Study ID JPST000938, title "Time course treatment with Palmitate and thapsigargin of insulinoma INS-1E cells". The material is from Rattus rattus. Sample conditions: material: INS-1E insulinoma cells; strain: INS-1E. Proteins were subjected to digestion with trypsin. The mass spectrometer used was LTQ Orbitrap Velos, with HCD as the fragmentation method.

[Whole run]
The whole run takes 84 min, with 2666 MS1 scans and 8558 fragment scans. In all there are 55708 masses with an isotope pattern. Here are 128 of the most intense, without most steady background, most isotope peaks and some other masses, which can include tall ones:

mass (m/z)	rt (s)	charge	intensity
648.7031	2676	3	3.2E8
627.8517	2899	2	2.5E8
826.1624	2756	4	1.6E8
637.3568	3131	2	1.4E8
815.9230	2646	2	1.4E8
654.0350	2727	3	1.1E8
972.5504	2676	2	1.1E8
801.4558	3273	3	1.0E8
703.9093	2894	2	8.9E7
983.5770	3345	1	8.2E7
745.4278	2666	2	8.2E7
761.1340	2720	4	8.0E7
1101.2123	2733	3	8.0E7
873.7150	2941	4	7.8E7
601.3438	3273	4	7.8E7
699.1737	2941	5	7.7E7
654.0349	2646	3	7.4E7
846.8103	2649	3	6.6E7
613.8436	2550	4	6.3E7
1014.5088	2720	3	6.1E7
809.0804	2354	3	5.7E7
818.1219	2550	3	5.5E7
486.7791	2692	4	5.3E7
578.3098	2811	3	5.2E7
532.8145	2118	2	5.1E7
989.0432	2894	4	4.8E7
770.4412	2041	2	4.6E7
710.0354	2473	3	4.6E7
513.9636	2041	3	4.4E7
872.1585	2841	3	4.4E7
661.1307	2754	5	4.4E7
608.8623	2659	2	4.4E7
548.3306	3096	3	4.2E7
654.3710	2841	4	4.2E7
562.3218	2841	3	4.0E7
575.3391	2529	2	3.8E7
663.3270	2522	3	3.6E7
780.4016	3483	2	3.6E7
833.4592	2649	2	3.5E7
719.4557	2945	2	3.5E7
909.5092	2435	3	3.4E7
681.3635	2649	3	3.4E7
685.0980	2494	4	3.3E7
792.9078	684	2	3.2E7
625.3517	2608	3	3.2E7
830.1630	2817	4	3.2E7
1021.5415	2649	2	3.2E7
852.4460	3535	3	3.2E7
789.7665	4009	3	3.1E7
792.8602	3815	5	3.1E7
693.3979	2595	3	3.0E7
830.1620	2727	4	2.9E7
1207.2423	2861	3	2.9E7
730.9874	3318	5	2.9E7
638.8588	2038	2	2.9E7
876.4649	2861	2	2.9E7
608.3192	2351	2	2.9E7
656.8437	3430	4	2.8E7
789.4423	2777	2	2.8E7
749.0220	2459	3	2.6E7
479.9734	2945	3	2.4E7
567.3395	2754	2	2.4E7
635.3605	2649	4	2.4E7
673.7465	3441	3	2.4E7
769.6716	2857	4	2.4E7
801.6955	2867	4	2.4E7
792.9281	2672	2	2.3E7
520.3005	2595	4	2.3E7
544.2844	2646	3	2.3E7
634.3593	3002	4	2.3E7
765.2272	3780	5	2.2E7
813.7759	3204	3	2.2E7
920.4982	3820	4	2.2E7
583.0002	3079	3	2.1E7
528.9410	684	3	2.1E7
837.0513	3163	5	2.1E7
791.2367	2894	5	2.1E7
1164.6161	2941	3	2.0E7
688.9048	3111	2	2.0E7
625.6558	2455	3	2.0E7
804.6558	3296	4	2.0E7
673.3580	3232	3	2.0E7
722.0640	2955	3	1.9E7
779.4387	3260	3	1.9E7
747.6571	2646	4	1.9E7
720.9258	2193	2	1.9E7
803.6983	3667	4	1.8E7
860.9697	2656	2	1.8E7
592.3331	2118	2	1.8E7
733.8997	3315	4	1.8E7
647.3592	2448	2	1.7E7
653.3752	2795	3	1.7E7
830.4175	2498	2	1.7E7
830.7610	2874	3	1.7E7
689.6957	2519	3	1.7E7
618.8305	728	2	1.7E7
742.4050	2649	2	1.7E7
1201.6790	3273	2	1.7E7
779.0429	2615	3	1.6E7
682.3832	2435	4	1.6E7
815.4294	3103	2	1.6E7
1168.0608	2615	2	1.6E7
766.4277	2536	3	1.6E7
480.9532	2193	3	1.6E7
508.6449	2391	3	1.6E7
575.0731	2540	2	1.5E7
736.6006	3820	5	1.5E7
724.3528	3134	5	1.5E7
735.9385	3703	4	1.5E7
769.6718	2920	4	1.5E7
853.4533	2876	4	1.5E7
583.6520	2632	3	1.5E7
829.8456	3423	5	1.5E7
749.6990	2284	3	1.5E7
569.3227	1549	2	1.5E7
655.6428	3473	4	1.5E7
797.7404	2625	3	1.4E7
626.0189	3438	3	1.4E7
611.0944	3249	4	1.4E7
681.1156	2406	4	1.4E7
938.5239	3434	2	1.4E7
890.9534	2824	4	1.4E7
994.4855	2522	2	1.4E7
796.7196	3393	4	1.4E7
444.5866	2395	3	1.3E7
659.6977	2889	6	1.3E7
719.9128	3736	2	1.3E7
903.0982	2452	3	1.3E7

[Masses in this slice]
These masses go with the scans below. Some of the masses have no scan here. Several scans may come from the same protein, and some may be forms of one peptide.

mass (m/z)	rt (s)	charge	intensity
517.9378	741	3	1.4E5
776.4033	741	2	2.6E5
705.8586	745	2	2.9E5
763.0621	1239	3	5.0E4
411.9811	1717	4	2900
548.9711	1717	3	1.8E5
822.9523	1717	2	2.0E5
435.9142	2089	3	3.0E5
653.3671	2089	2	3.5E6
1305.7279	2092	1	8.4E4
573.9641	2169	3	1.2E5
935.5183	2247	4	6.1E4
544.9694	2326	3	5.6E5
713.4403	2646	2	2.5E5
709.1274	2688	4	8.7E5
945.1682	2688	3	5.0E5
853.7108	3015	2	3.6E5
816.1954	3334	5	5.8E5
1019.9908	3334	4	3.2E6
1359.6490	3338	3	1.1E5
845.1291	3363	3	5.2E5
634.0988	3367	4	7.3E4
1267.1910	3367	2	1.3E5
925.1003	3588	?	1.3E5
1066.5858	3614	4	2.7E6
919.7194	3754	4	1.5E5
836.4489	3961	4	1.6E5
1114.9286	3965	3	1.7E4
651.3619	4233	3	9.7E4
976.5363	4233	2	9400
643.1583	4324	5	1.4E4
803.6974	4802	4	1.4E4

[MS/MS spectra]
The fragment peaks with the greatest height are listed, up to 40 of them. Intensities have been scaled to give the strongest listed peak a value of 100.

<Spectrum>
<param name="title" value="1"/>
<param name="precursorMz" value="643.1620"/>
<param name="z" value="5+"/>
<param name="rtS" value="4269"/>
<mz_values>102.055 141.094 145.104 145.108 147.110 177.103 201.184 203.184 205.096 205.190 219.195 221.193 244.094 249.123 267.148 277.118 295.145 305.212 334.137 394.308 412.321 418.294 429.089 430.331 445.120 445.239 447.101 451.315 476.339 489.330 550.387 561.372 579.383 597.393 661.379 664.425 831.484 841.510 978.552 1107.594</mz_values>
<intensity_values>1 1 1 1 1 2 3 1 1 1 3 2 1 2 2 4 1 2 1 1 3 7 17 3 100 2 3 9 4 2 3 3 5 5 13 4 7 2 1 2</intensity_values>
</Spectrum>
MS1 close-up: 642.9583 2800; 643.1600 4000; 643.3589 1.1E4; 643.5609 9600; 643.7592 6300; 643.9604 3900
Best match: (itraq8)-LAGDLGFEFFEASAK(itraq8)ENINVK(itraq8) (99%)
Protein: GTP-binding protein Rab-3D (Rab3d, Q63942, Rattus norvegicus)
Fragment ions: 661.379 (b4+); 451.315 (y1+); 831.484 (b6+); 418.294 (b1+); 664.425 (y3+); 550.387 (y2+); 489.330 (b2+); 1107.594 (b8+); 305.212 (tag ion); 841.510 (y10++); 102.055 (imm. E); 978.552 (b7+); 244.094 (int. AGD); 334.137 (int. GFE)

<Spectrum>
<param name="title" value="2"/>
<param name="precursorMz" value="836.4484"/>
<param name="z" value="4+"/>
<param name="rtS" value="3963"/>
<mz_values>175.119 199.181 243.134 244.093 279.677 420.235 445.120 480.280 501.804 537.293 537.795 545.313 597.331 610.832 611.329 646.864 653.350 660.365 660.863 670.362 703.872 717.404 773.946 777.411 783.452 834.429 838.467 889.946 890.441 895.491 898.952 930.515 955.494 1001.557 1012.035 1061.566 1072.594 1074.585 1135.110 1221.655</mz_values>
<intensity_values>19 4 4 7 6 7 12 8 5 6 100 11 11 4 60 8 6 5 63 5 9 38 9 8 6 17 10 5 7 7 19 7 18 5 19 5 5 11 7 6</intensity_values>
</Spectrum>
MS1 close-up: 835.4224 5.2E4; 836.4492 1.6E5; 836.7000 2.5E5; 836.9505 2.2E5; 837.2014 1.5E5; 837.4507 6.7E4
Best match: (itraq8)-DRVGVQDFVLLENFTSEAAFIENLRR (99%)
Protein: Unconventional myosin-Ic (Myo1c, Q63355, Rattus norvegicus)
Fragment ions: 537.795 (b7++); 660.863 (b9++); 611.329 (b8++); 717.404 (b10++); 898.952 (y15++); 1012.035 (y17++); 175.119 (y1+); 955.494 (y16++); 834.429 (y14++); 1074.585 (b7+); 545.313 (y9++); 838.467 (b12++); 703.872 (y12++); 773.946 (b11++); 777.411 (y13++); 480.280 (b6++); 895.491 (b13++); 890.441 (y15-NH3++); 420.235 (b1+); 930.515 (y7-NH3+); 1135.110 (y19++); 244.093 (int. QD); 279.677 (y4++); 1221.655 (b8+); 783.452 (y6-NH3+); 653.350 (y11++); 1001.557 (y8-NH3+); 1072.594 (y9-NH3+); 670.362 (y5-NH3+); 1061.566 (y18++); 889.946 (y15-H2O++); 243.134 (int. LE)

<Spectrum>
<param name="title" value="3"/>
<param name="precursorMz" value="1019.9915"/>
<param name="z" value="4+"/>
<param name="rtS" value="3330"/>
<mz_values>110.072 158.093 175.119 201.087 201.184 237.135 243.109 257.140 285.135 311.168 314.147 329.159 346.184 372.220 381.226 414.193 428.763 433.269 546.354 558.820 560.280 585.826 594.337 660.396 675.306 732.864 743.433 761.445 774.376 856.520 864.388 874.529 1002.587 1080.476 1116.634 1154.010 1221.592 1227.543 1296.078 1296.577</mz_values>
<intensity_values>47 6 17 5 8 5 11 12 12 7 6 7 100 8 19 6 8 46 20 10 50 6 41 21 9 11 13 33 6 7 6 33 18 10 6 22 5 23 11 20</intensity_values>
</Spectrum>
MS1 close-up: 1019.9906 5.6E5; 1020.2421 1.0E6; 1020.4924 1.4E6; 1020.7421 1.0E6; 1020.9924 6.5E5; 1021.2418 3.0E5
Best match: (itraq8)-QLNTIQNAEAVHFFC(cam)NYEESRGNYLVDVDGNR (99%)
Protein: 4-aminobutyrate aminotransferase, mitochondrial (Abat, P50554, Rattus norvegicus)
Fragment ions: 346.184 (y3+); 560.280 (y5+); 110.072 (imm. H); 433.269 (b1+); 874.529 (b5+); 761.445 (b4+); 1227.543 (y20++); 1154.010 (y19++); 660.396 (b3+); 546.354 (b2+); 1296.577 (y21++ iso1); 1002.587 (b6+); 175.119 (y1+); 743.433 (b4-H2O+); 257.140 (int. HF-CO); 285.135 (int. HF); 1296.078 (y21++); 732.864 (y13++); 243.109 (int. QN); 1080.476 (y18++); 675.306 (y6+); 856.520 (b5-H2O+); 329.159 (y3-NH3+); 864.388 (y21+++); 774.376 (y7+); 158.093 (y1-NH3+); 1116.634 (b7+); 314.147 (int. QNA); 237.135 (int. VH); 201.087 (int. AE); 1221.592 (y11+)

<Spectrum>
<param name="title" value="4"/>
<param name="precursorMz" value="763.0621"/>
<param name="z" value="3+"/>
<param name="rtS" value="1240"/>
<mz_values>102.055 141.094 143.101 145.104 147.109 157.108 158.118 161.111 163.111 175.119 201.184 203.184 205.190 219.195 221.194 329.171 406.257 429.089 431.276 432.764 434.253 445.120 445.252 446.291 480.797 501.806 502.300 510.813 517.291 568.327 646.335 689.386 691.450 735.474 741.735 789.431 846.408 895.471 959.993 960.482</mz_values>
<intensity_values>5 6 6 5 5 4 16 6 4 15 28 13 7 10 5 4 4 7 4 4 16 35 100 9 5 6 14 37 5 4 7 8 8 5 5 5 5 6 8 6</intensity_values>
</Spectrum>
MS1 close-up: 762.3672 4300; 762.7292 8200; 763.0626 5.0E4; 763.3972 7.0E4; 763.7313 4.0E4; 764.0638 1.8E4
Best match: (itraq8)-EM(ox)EAELEDERK(itraq8)QR (99%)
Protein: Myosin-9 (Myh9, Q62812, Rattus norvegicus)
Fragment ions: 510.813 (y5++); 434.253 (b1+); 175.119 (y1+); 502.300 (y5-NH3++); 446.291 (y4++); 689.386 (y8++); 646.335 (b3-CH4SO+); 501.806 (y5-H2O++); 846.408 (b5-CH4SO+); 735.474 (y3+); 517.291 (b2-CH4SO+); 741.735 (precursor-CH4SO+++); 789.431 (y10++); 102.055 (imm. E); 568.327 (y6++); 406.257 (a1+); 157.108 (y1-H2O+)

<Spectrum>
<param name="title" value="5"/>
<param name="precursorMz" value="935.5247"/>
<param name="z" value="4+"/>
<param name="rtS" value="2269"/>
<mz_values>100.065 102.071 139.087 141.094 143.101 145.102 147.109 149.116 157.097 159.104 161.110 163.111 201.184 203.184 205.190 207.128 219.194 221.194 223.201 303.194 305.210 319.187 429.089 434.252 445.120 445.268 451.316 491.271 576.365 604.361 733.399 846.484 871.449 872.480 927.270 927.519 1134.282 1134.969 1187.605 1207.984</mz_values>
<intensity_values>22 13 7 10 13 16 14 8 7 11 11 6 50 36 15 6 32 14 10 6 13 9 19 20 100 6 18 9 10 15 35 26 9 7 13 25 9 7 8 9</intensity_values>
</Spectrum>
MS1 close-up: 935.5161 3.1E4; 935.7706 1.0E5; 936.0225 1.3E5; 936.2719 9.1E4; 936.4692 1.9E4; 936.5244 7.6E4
Best match: no reliable match

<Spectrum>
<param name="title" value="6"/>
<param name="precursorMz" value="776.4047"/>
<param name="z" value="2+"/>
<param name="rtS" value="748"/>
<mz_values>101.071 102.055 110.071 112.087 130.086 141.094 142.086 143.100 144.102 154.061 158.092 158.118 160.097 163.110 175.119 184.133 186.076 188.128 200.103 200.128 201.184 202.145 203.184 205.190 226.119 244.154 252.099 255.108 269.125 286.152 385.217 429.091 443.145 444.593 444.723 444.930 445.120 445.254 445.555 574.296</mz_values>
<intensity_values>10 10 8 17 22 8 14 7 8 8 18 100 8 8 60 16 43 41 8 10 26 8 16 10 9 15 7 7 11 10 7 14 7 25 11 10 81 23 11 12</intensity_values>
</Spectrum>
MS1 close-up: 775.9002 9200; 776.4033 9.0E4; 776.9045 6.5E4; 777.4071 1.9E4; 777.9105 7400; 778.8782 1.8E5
Best match: (itraq8)-SSDRLDEAAQR (90%)
Protein: Pre-mRNA-splicing factor SYF1 (Xab2, Q99PK0, Rattus norvegicus)
Fragment ions: 175.119 (y1+); 445.254 (y4+); 158.092 (y1-NH3+); 112.087 (imm. R-NH3); 574.296 (y5+); 286.152 (y2-NH3+); 101.071 (imm. Q); 102.055 (imm. E)

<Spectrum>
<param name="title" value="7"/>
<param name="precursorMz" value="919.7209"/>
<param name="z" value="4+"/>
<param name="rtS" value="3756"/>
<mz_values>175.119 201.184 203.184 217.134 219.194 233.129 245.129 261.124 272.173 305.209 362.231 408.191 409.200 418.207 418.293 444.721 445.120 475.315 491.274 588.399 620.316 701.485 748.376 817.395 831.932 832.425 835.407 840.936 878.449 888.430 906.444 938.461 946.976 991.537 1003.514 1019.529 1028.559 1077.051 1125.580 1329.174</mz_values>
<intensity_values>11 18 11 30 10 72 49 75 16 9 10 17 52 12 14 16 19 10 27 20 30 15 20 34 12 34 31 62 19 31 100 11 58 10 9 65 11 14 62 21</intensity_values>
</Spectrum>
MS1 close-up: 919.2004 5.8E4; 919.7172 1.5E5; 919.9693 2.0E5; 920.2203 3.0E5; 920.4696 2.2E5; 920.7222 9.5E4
Best match: (itraq8)-GEEQSAIPYFPFIPDQPFRVEILC(cam)EHPR (99%)
Protein: Galectin (Lgalsl, B4F7A3, Rattus norvegicus)
Fragment ions: 906.444 (b6+); 261.124 (y4-NH3++); 1019.529 (b7+); 840.936 (y13++); 1125.580 (y18++); 946.976 (y15++); 245.129 (int. FP); 832.425 (y13-NH3++); 817.395 (b5-H2O+); 888.430 (b6-H2O+); 835.407 (b5+); 620.316 (b3+); 217.134 (int. FP-CO); 491.274 (b2+); 1329.174 (y21++); 748.376 (b4+); 878.449 (a6+); 408.191 (int. PYF); 272.173 (y2+); 1077.051 (y17++); 831.932 (y13-H2O++); 175.119 (y1+); 938.461 (y15-NH3++); 991.537 (a7+); 362.231 (b1+); 305.209 (tag ion); 1003.514 (y16++)

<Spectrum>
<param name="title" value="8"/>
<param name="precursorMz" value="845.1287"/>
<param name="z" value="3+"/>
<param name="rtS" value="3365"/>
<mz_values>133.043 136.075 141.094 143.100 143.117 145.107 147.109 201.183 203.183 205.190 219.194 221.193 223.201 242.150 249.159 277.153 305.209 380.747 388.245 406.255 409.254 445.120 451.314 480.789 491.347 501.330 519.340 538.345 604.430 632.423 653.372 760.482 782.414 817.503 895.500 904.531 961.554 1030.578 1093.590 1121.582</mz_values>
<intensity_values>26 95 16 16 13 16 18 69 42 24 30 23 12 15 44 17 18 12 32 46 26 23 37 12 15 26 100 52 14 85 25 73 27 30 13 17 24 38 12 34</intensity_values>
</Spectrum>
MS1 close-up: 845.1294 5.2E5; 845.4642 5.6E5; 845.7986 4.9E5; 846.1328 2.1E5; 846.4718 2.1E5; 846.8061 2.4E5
Best match: (itraq8)-TLLQGSGC(cam)LAGIYLEDSK(itraq8) (99%)
Protein: Plectin (Plec, P30427, Rattus norvegicus)
Fragment ions: 519.340 (b2+); 136.075 (imm. Y); 632.423 (b3+); 760.482 (b4+); 538.345 (y2+); 406.255 (b1+); 249.159 (int. IY-CO); 451.314 (y1+); 1121.582 (b8+); 817.503 (b5+); 782.414 (y4+); 501.330 (b2-H2O+); 133.043 (imm. C(cam)); 653.372 (y3+); 961.554 (b7+); 305.209 (tag ion); 277.153 (int. IY); 904.531 (b6+); 491.347 (a2+); 242.150 (int. LQ); 604.430 (a3+); 895.500 (y5+); 1093.590 (a8+)

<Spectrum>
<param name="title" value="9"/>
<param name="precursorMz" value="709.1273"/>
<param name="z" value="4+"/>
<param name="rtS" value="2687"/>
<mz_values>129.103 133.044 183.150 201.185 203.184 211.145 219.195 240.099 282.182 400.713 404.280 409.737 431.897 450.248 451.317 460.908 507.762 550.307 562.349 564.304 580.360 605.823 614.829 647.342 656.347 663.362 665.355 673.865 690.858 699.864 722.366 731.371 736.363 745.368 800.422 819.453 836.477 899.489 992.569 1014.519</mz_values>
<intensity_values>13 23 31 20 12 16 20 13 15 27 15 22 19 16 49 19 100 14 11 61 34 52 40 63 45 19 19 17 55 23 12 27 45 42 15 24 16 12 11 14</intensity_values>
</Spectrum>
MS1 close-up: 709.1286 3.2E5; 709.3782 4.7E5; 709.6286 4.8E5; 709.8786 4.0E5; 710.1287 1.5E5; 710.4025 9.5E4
Best match: (itraq8)-VSGDHVDLTTC(cam)PLAAGVQQEK(itraq8) (99%)
Protein: Cystatin E/M (Cst6, A6HZ42, Rattus norvegicus)
Fragment ions: 507.762 (b7++); 564.304 (b8++); 605.823 (b9-H2O++); 451.317 (y1+); 736.363 (b11-H2O++); 656.347 (b10-H2O++); 745.368 (b11++); 614.829 (b9++); 580.360 (y2+); 183.150 (int. PL-CO); 400.713 (b5++); 819.453 (y4-NH3+); 133.044 (imm. C(cam)); 409.737 (y4-H2O++); 665.355 (b10++); 663.362 (b4+); 450.248 (b6++); 211.145 (int. PL); 836.477 (y4+); 282.182 (int. PLA); 404.280 (b1+); 800.422 (b5+); 1014.519 (b7+); 899.489 (b6+); 992.569 (y6+); 562.349 (y2-H2O+)

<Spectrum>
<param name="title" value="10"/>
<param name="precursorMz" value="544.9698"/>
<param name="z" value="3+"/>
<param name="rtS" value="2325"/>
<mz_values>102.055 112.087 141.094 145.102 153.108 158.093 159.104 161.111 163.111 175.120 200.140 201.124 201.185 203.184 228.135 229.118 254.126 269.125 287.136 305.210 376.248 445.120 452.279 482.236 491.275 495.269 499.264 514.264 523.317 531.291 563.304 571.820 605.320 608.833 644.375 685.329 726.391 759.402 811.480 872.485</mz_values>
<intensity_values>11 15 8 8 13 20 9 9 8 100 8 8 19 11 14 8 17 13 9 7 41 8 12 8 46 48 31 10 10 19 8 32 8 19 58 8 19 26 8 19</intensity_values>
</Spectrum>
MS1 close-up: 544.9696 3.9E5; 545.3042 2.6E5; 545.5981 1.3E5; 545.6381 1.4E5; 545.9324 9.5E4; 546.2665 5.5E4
Best match: (itraq8)-ADNRLDINLER (99%)
Protein: Coiled-coil domain-containing protein 90B, mitochondrial (Ccdc90b, Q4V897, Rattus norvegicus)
Fragment ions: 175.120 (y1+); 644.375 (y5+); 495.269 (b6++); 491.275 (b2+); 376.248 (b1+); 571.820 (y9++); 499.264 (int. DNRL); 759.402 (y6+); 158.093 (y1-NH3+); 872.485 (y7+); 531.291 (y4+); 608.833 (b8++); 112.087 (imm. R-NH3); 228.135 (int. IN); 102.055 (imm. E); 514.264 (y4-NH3+); 287.136 (y2-NH3+); 201.124 (int. LD-CO); 200.140 (int. IN-CO); 229.118 (int. LD); 605.320 (b3+); 563.304 (y9-NH3++); 305.210 (tag ion)

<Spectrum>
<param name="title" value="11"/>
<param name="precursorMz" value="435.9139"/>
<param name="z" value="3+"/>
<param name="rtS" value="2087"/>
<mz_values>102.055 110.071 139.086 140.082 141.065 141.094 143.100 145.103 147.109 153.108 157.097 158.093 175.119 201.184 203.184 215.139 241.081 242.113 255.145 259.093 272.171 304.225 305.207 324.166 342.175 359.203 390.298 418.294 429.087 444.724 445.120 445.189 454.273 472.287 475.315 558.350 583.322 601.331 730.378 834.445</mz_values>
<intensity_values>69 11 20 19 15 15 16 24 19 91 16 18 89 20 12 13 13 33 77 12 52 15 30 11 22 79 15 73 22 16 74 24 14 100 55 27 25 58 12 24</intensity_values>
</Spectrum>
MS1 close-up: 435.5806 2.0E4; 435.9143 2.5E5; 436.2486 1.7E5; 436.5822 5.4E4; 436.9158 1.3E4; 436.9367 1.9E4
Best match: (itraq8)-LGTEEISPR (99%)
Protein: Unconventional myosin-Ic (Myo1c, Q63355, Rattus norvegicus)
Fragment ions: 472.287 (y4+); 175.119 (y1+); 359.203 (y3+); 255.145 (y2-NH3+); 418.294 (b1+); 102.055 (imm. E); 601.331 (y5+); 475.315 (b2+); 272.171 (y2+); 305.207 (tag ion); 558.350 (b3-H2O+); 583.322 (y5-H2O+); 834.445 (b5+); 342.175 (y3-NH3+); 158.093 (y1-NH3+); 444.724 (y8++); 390.298 (a1+); 454.273 (y4-H2O+); 241.081 (int. EE-H2O); 259.093 (int. EE); 730.378 (y6+)

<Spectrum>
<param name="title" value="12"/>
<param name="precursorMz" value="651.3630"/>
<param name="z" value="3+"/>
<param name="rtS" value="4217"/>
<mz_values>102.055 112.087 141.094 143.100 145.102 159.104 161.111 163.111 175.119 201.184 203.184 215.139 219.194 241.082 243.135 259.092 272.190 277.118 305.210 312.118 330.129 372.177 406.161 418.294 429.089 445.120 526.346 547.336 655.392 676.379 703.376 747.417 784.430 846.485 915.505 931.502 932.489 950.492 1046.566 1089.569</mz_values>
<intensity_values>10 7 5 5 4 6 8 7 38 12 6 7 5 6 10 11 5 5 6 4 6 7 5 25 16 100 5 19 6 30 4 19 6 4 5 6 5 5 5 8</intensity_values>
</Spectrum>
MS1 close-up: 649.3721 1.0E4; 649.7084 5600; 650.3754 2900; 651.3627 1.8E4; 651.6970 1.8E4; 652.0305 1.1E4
Best match: (itraq8)-IEEAVSAFEELVRR (99%)
Protein: Aspartate-beta-hydroxylase (Asph, A0ABK0M848, Rattus norvegicus)
Fragment ions: 175.119 (y1+); 676.379 (b3+); 418.294 (b1+); 747.417 (b4+); 547.336 (b2+); 102.055 (imm. E); 1089.569 (y9-NH3+); 372.177 (int. EEL); 112.087 (imm. R-NH3); 305.210 (tag ion); 330.129 (int. EEA); 784.430 (y6-NH3+); 931.502 (y7-NH3+); 655.392 (y5-NH3+); 526.346 (y4-NH3+); 272.190 (y4++); 915.505 (b6-H2O+); 406.161 (int. FEE); 312.118 (int. EEA-H2O); 703.376 (y12++); 846.485 (b5+)

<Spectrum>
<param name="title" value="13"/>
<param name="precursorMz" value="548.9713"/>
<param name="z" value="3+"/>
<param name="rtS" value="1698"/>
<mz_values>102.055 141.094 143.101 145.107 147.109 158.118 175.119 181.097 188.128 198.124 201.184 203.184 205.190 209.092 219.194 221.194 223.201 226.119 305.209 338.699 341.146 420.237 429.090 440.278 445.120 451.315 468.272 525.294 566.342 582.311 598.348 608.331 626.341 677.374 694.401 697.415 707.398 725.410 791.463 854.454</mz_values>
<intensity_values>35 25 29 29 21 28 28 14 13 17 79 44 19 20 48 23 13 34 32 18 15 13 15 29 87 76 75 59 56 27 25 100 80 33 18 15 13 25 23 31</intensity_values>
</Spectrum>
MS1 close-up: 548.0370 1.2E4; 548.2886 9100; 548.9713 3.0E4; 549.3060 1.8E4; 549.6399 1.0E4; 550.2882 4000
Best match: (itraq8)-YGTVEPQDK(itraq8) (99%)
Protein: Vacuolar protein sorting-associated protein 18 homolog (Vps18, F7F0E9, Rattus norvegicus)
Fragment ions: 608.331 (b3-H2O+); 626.341 (b3+); 451.315 (y1+); 468.272 (b1+); 525.294 (b2+); 566.342 (y2+); 102.055 (imm. E); 226.119 (int. PQ); 677.374 (y3-NH3+); 305.209 (tag ion); 854.454 (b5+); 440.278 (a1+); 598.348 (a3+); 725.410 (b4+); 694.401 (y3+); 338.699 (y3-H2O++); 198.124 (int. PQ-CO); 697.415 (a4+); 341.146 (int. PQD); 707.398 (b4-H2O+)

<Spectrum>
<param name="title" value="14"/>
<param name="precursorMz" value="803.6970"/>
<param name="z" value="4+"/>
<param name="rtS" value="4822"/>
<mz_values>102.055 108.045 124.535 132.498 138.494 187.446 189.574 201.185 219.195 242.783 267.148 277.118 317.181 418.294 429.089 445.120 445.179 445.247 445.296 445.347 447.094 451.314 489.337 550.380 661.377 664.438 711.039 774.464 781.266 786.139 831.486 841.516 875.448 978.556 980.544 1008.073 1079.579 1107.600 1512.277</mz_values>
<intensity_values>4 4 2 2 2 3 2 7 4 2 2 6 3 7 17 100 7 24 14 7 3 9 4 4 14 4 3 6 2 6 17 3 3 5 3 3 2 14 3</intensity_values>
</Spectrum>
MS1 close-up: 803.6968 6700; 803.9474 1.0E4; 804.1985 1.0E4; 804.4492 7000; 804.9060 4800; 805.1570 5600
Same neutral mass as scan 1, in a different charge state, but 9 min later. The peaks in common include that scan's b4+, b6+, b7+, b8+, y1+, y2+, y3+ and y10++.
Best match: (itraq8)-LAGDLGFEFFEASAK(itraq8)ENINVK(itraq8) (99%)
Protein: GTP-binding protein Rab-3D (Rab3d, Q63942, Rattus norvegicus)
Fragment ions: 831.486 (b6+); 1107.600 (b8+); 661.377 (b4+); 451.314 (y1+); 418.294 (b1+); 774.464 (b5+); 978.556 (b7+); 664.438 (y3+); 550.380 (y2+); 489.337 (b2+); 102.055 (imm. E); 841.516 (y10++)

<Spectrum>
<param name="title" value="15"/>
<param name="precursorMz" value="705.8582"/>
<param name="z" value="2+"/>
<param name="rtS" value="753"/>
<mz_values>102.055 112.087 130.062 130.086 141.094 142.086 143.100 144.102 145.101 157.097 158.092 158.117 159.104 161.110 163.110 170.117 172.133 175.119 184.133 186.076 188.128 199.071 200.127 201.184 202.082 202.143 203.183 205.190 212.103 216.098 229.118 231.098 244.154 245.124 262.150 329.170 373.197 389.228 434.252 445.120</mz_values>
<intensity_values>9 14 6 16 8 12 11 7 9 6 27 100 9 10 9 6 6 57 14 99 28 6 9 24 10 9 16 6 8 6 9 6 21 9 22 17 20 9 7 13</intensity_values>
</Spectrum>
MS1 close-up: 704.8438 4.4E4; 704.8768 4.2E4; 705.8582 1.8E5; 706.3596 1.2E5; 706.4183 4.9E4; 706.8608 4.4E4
Best match: (itraq8)-SNTENLGESR (60%)
Protein: Spectrin repeat containing nuclear envelope protein 1 (Syne1, A0ABK0LEP2, Rattus norvegicus), if the peptide is right
Fragment ions: 175.119 (y1+); 158.092 (y1-NH3+); 262.150 (y2+); 373.197 (y3-H2O+); 329.170 (y6-H2O++); 112.087 (imm. R-NH3); 245.124 (y2-NH3+); 102.055 (imm. E)

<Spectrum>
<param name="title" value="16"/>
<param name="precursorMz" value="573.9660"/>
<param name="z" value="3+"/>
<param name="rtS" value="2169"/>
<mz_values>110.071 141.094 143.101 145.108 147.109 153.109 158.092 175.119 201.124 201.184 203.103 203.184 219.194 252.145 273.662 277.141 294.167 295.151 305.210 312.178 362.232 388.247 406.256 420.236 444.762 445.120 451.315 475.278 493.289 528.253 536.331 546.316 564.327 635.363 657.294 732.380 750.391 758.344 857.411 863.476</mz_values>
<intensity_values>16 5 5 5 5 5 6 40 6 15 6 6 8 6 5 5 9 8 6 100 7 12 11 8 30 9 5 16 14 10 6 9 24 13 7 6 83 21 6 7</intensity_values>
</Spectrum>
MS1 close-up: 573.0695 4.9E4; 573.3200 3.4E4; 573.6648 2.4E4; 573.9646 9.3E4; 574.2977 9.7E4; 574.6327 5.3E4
Best match: (itraq8)-TSAADLVTETDHR (99%)
Protein: Inositol monophosphatase 2 (Impa2, Q8CIN7, Rattus norvegicus)
Fragment ions: 312.178 (y2+); 750.391 (b5+); 175.119 (y1+); 564.327 (b3+); 758.344 (y6+); 110.071 (imm. H); 475.278 (b2-H2O+); 493.289 (b2+); 635.363 (b4+); 406.256 (b1+); 528.253 (y4+); 294.167 (y2-H2O+); 546.316 (b3-H2O+); 295.151 (y2-NH3+); 657.294 (y5+); 863.476 (b6+); 201.124 (int. VT); 305.210 (tag ion); 158.092 (y1-NH3+); 857.411 (y7+); 732.380 (b5-H2O+); 536.331 (a3+)

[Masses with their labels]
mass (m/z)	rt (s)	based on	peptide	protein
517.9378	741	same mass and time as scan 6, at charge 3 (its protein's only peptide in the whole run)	(itraq8)-SSDRLDEAAQR	Xab2 (rests on one peptide)
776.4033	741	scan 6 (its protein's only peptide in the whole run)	(itraq8)-SSDRLDEAAQR	Xab2 (rests on one peptide)
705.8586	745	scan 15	(itraq8)-SNTENLGESR (uncertain)	Syne1, if the peptide is right
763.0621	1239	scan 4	(itraq8)-EM(ox)EAELEDERK(itraq8)QR	Myh9
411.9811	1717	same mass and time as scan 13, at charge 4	(itraq8)-YGTVEPQDK(itraq8)	Vps18
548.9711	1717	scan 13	(itraq8)-YGTVEPQDK(itraq8)	Vps18
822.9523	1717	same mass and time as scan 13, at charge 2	(itraq8)-YGTVEPQDK(itraq8)	Vps18
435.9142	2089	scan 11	(itraq8)-LGTEEISPR	Myo1c
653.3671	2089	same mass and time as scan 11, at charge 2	(itraq8)-LGTEEISPR	Myo1c
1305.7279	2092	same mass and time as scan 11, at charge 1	(itraq8)-LGTEEISPR	Myo1c
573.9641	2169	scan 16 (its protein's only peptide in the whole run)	(itraq8)-TSAADLVTETDHR	Impa2 (rests on one peptide)
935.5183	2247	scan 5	unlabelled	-
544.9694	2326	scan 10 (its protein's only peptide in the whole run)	(itraq8)-ADNRLDINLER	Ccdc90b (rests on one peptide)
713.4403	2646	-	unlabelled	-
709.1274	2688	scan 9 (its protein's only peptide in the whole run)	(itraq8)-VSGDHVDLTTC(cam)PLAAGVQQEK(itraq8)	Cst6 (rests on one peptide)
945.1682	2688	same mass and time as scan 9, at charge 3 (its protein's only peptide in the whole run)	(itraq8)-VSGDHVDLTTC(cam)PLAAGVQQEK(itraq8)	Cst6 (rests on one peptide)
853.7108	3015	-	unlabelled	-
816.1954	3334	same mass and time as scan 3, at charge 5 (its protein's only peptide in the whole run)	(itraq8)-QLNTIQNAEAVHFFC(cam)NYEESRGNYLVDVDGNR	Abat (rests on one peptide)
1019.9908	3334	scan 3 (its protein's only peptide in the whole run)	(itraq8)-QLNTIQNAEAVHFFC(cam)NYEESRGNYLVDVDGNR	Abat (rests on one peptide)
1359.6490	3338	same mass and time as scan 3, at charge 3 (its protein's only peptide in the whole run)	(itraq8)-QLNTIQNAEAVHFFC(cam)NYEESRGNYLVDVDGNR	Abat (rests on one peptide)
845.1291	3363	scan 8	(itraq8)-TLLQGSGC(cam)LAGIYLEDSK(itraq8)	Plec
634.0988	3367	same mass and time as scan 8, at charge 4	(itraq8)-TLLQGSGC(cam)LAGIYLEDSK(itraq8)	Plec
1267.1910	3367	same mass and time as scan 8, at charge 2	(itraq8)-TLLQGSGC(cam)LAGIYLEDSK(itraq8)	Plec
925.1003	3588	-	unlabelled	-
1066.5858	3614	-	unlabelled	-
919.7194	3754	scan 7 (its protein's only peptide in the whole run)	(itraq8)-GEEQSAIPYFPFIPDQPFRVEILC(cam)EHPR	Lgalsl (rests on one peptide)
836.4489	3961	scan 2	(itraq8)-DRVGVQDFVLLENFTSEAAFIENLRR	Myo1c
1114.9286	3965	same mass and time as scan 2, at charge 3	(itraq8)-DRVGVQDFVLLENFTSEAAFIENLRR	Myo1c
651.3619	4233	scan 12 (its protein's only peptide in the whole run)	(itraq8)-IEEAVSAFEELVRR	Asph (rests on one peptide)
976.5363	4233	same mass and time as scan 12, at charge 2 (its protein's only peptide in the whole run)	(itraq8)-IEEAVSAFEELVRR	Asph (rests on one peptide)
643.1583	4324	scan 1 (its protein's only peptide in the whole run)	(itraq8)-LAGDLGFEFFEASAK(itraq8)ENINVK(itraq8)	Rab3d (rests on one peptide)
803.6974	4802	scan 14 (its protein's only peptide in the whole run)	(itraq8)-LAGDLGFEFFEASAK(itraq8)ENINVK(itraq8)	Rab3d (rests on one peptide)

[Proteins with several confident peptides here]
- Scans 2 and 11: 2 peptides of Unconventional myosin-Ic (Myo1c, Q63355, Rattus norvegicus). These scans cover residues 25-50 and 882-890 of its 1044 residues.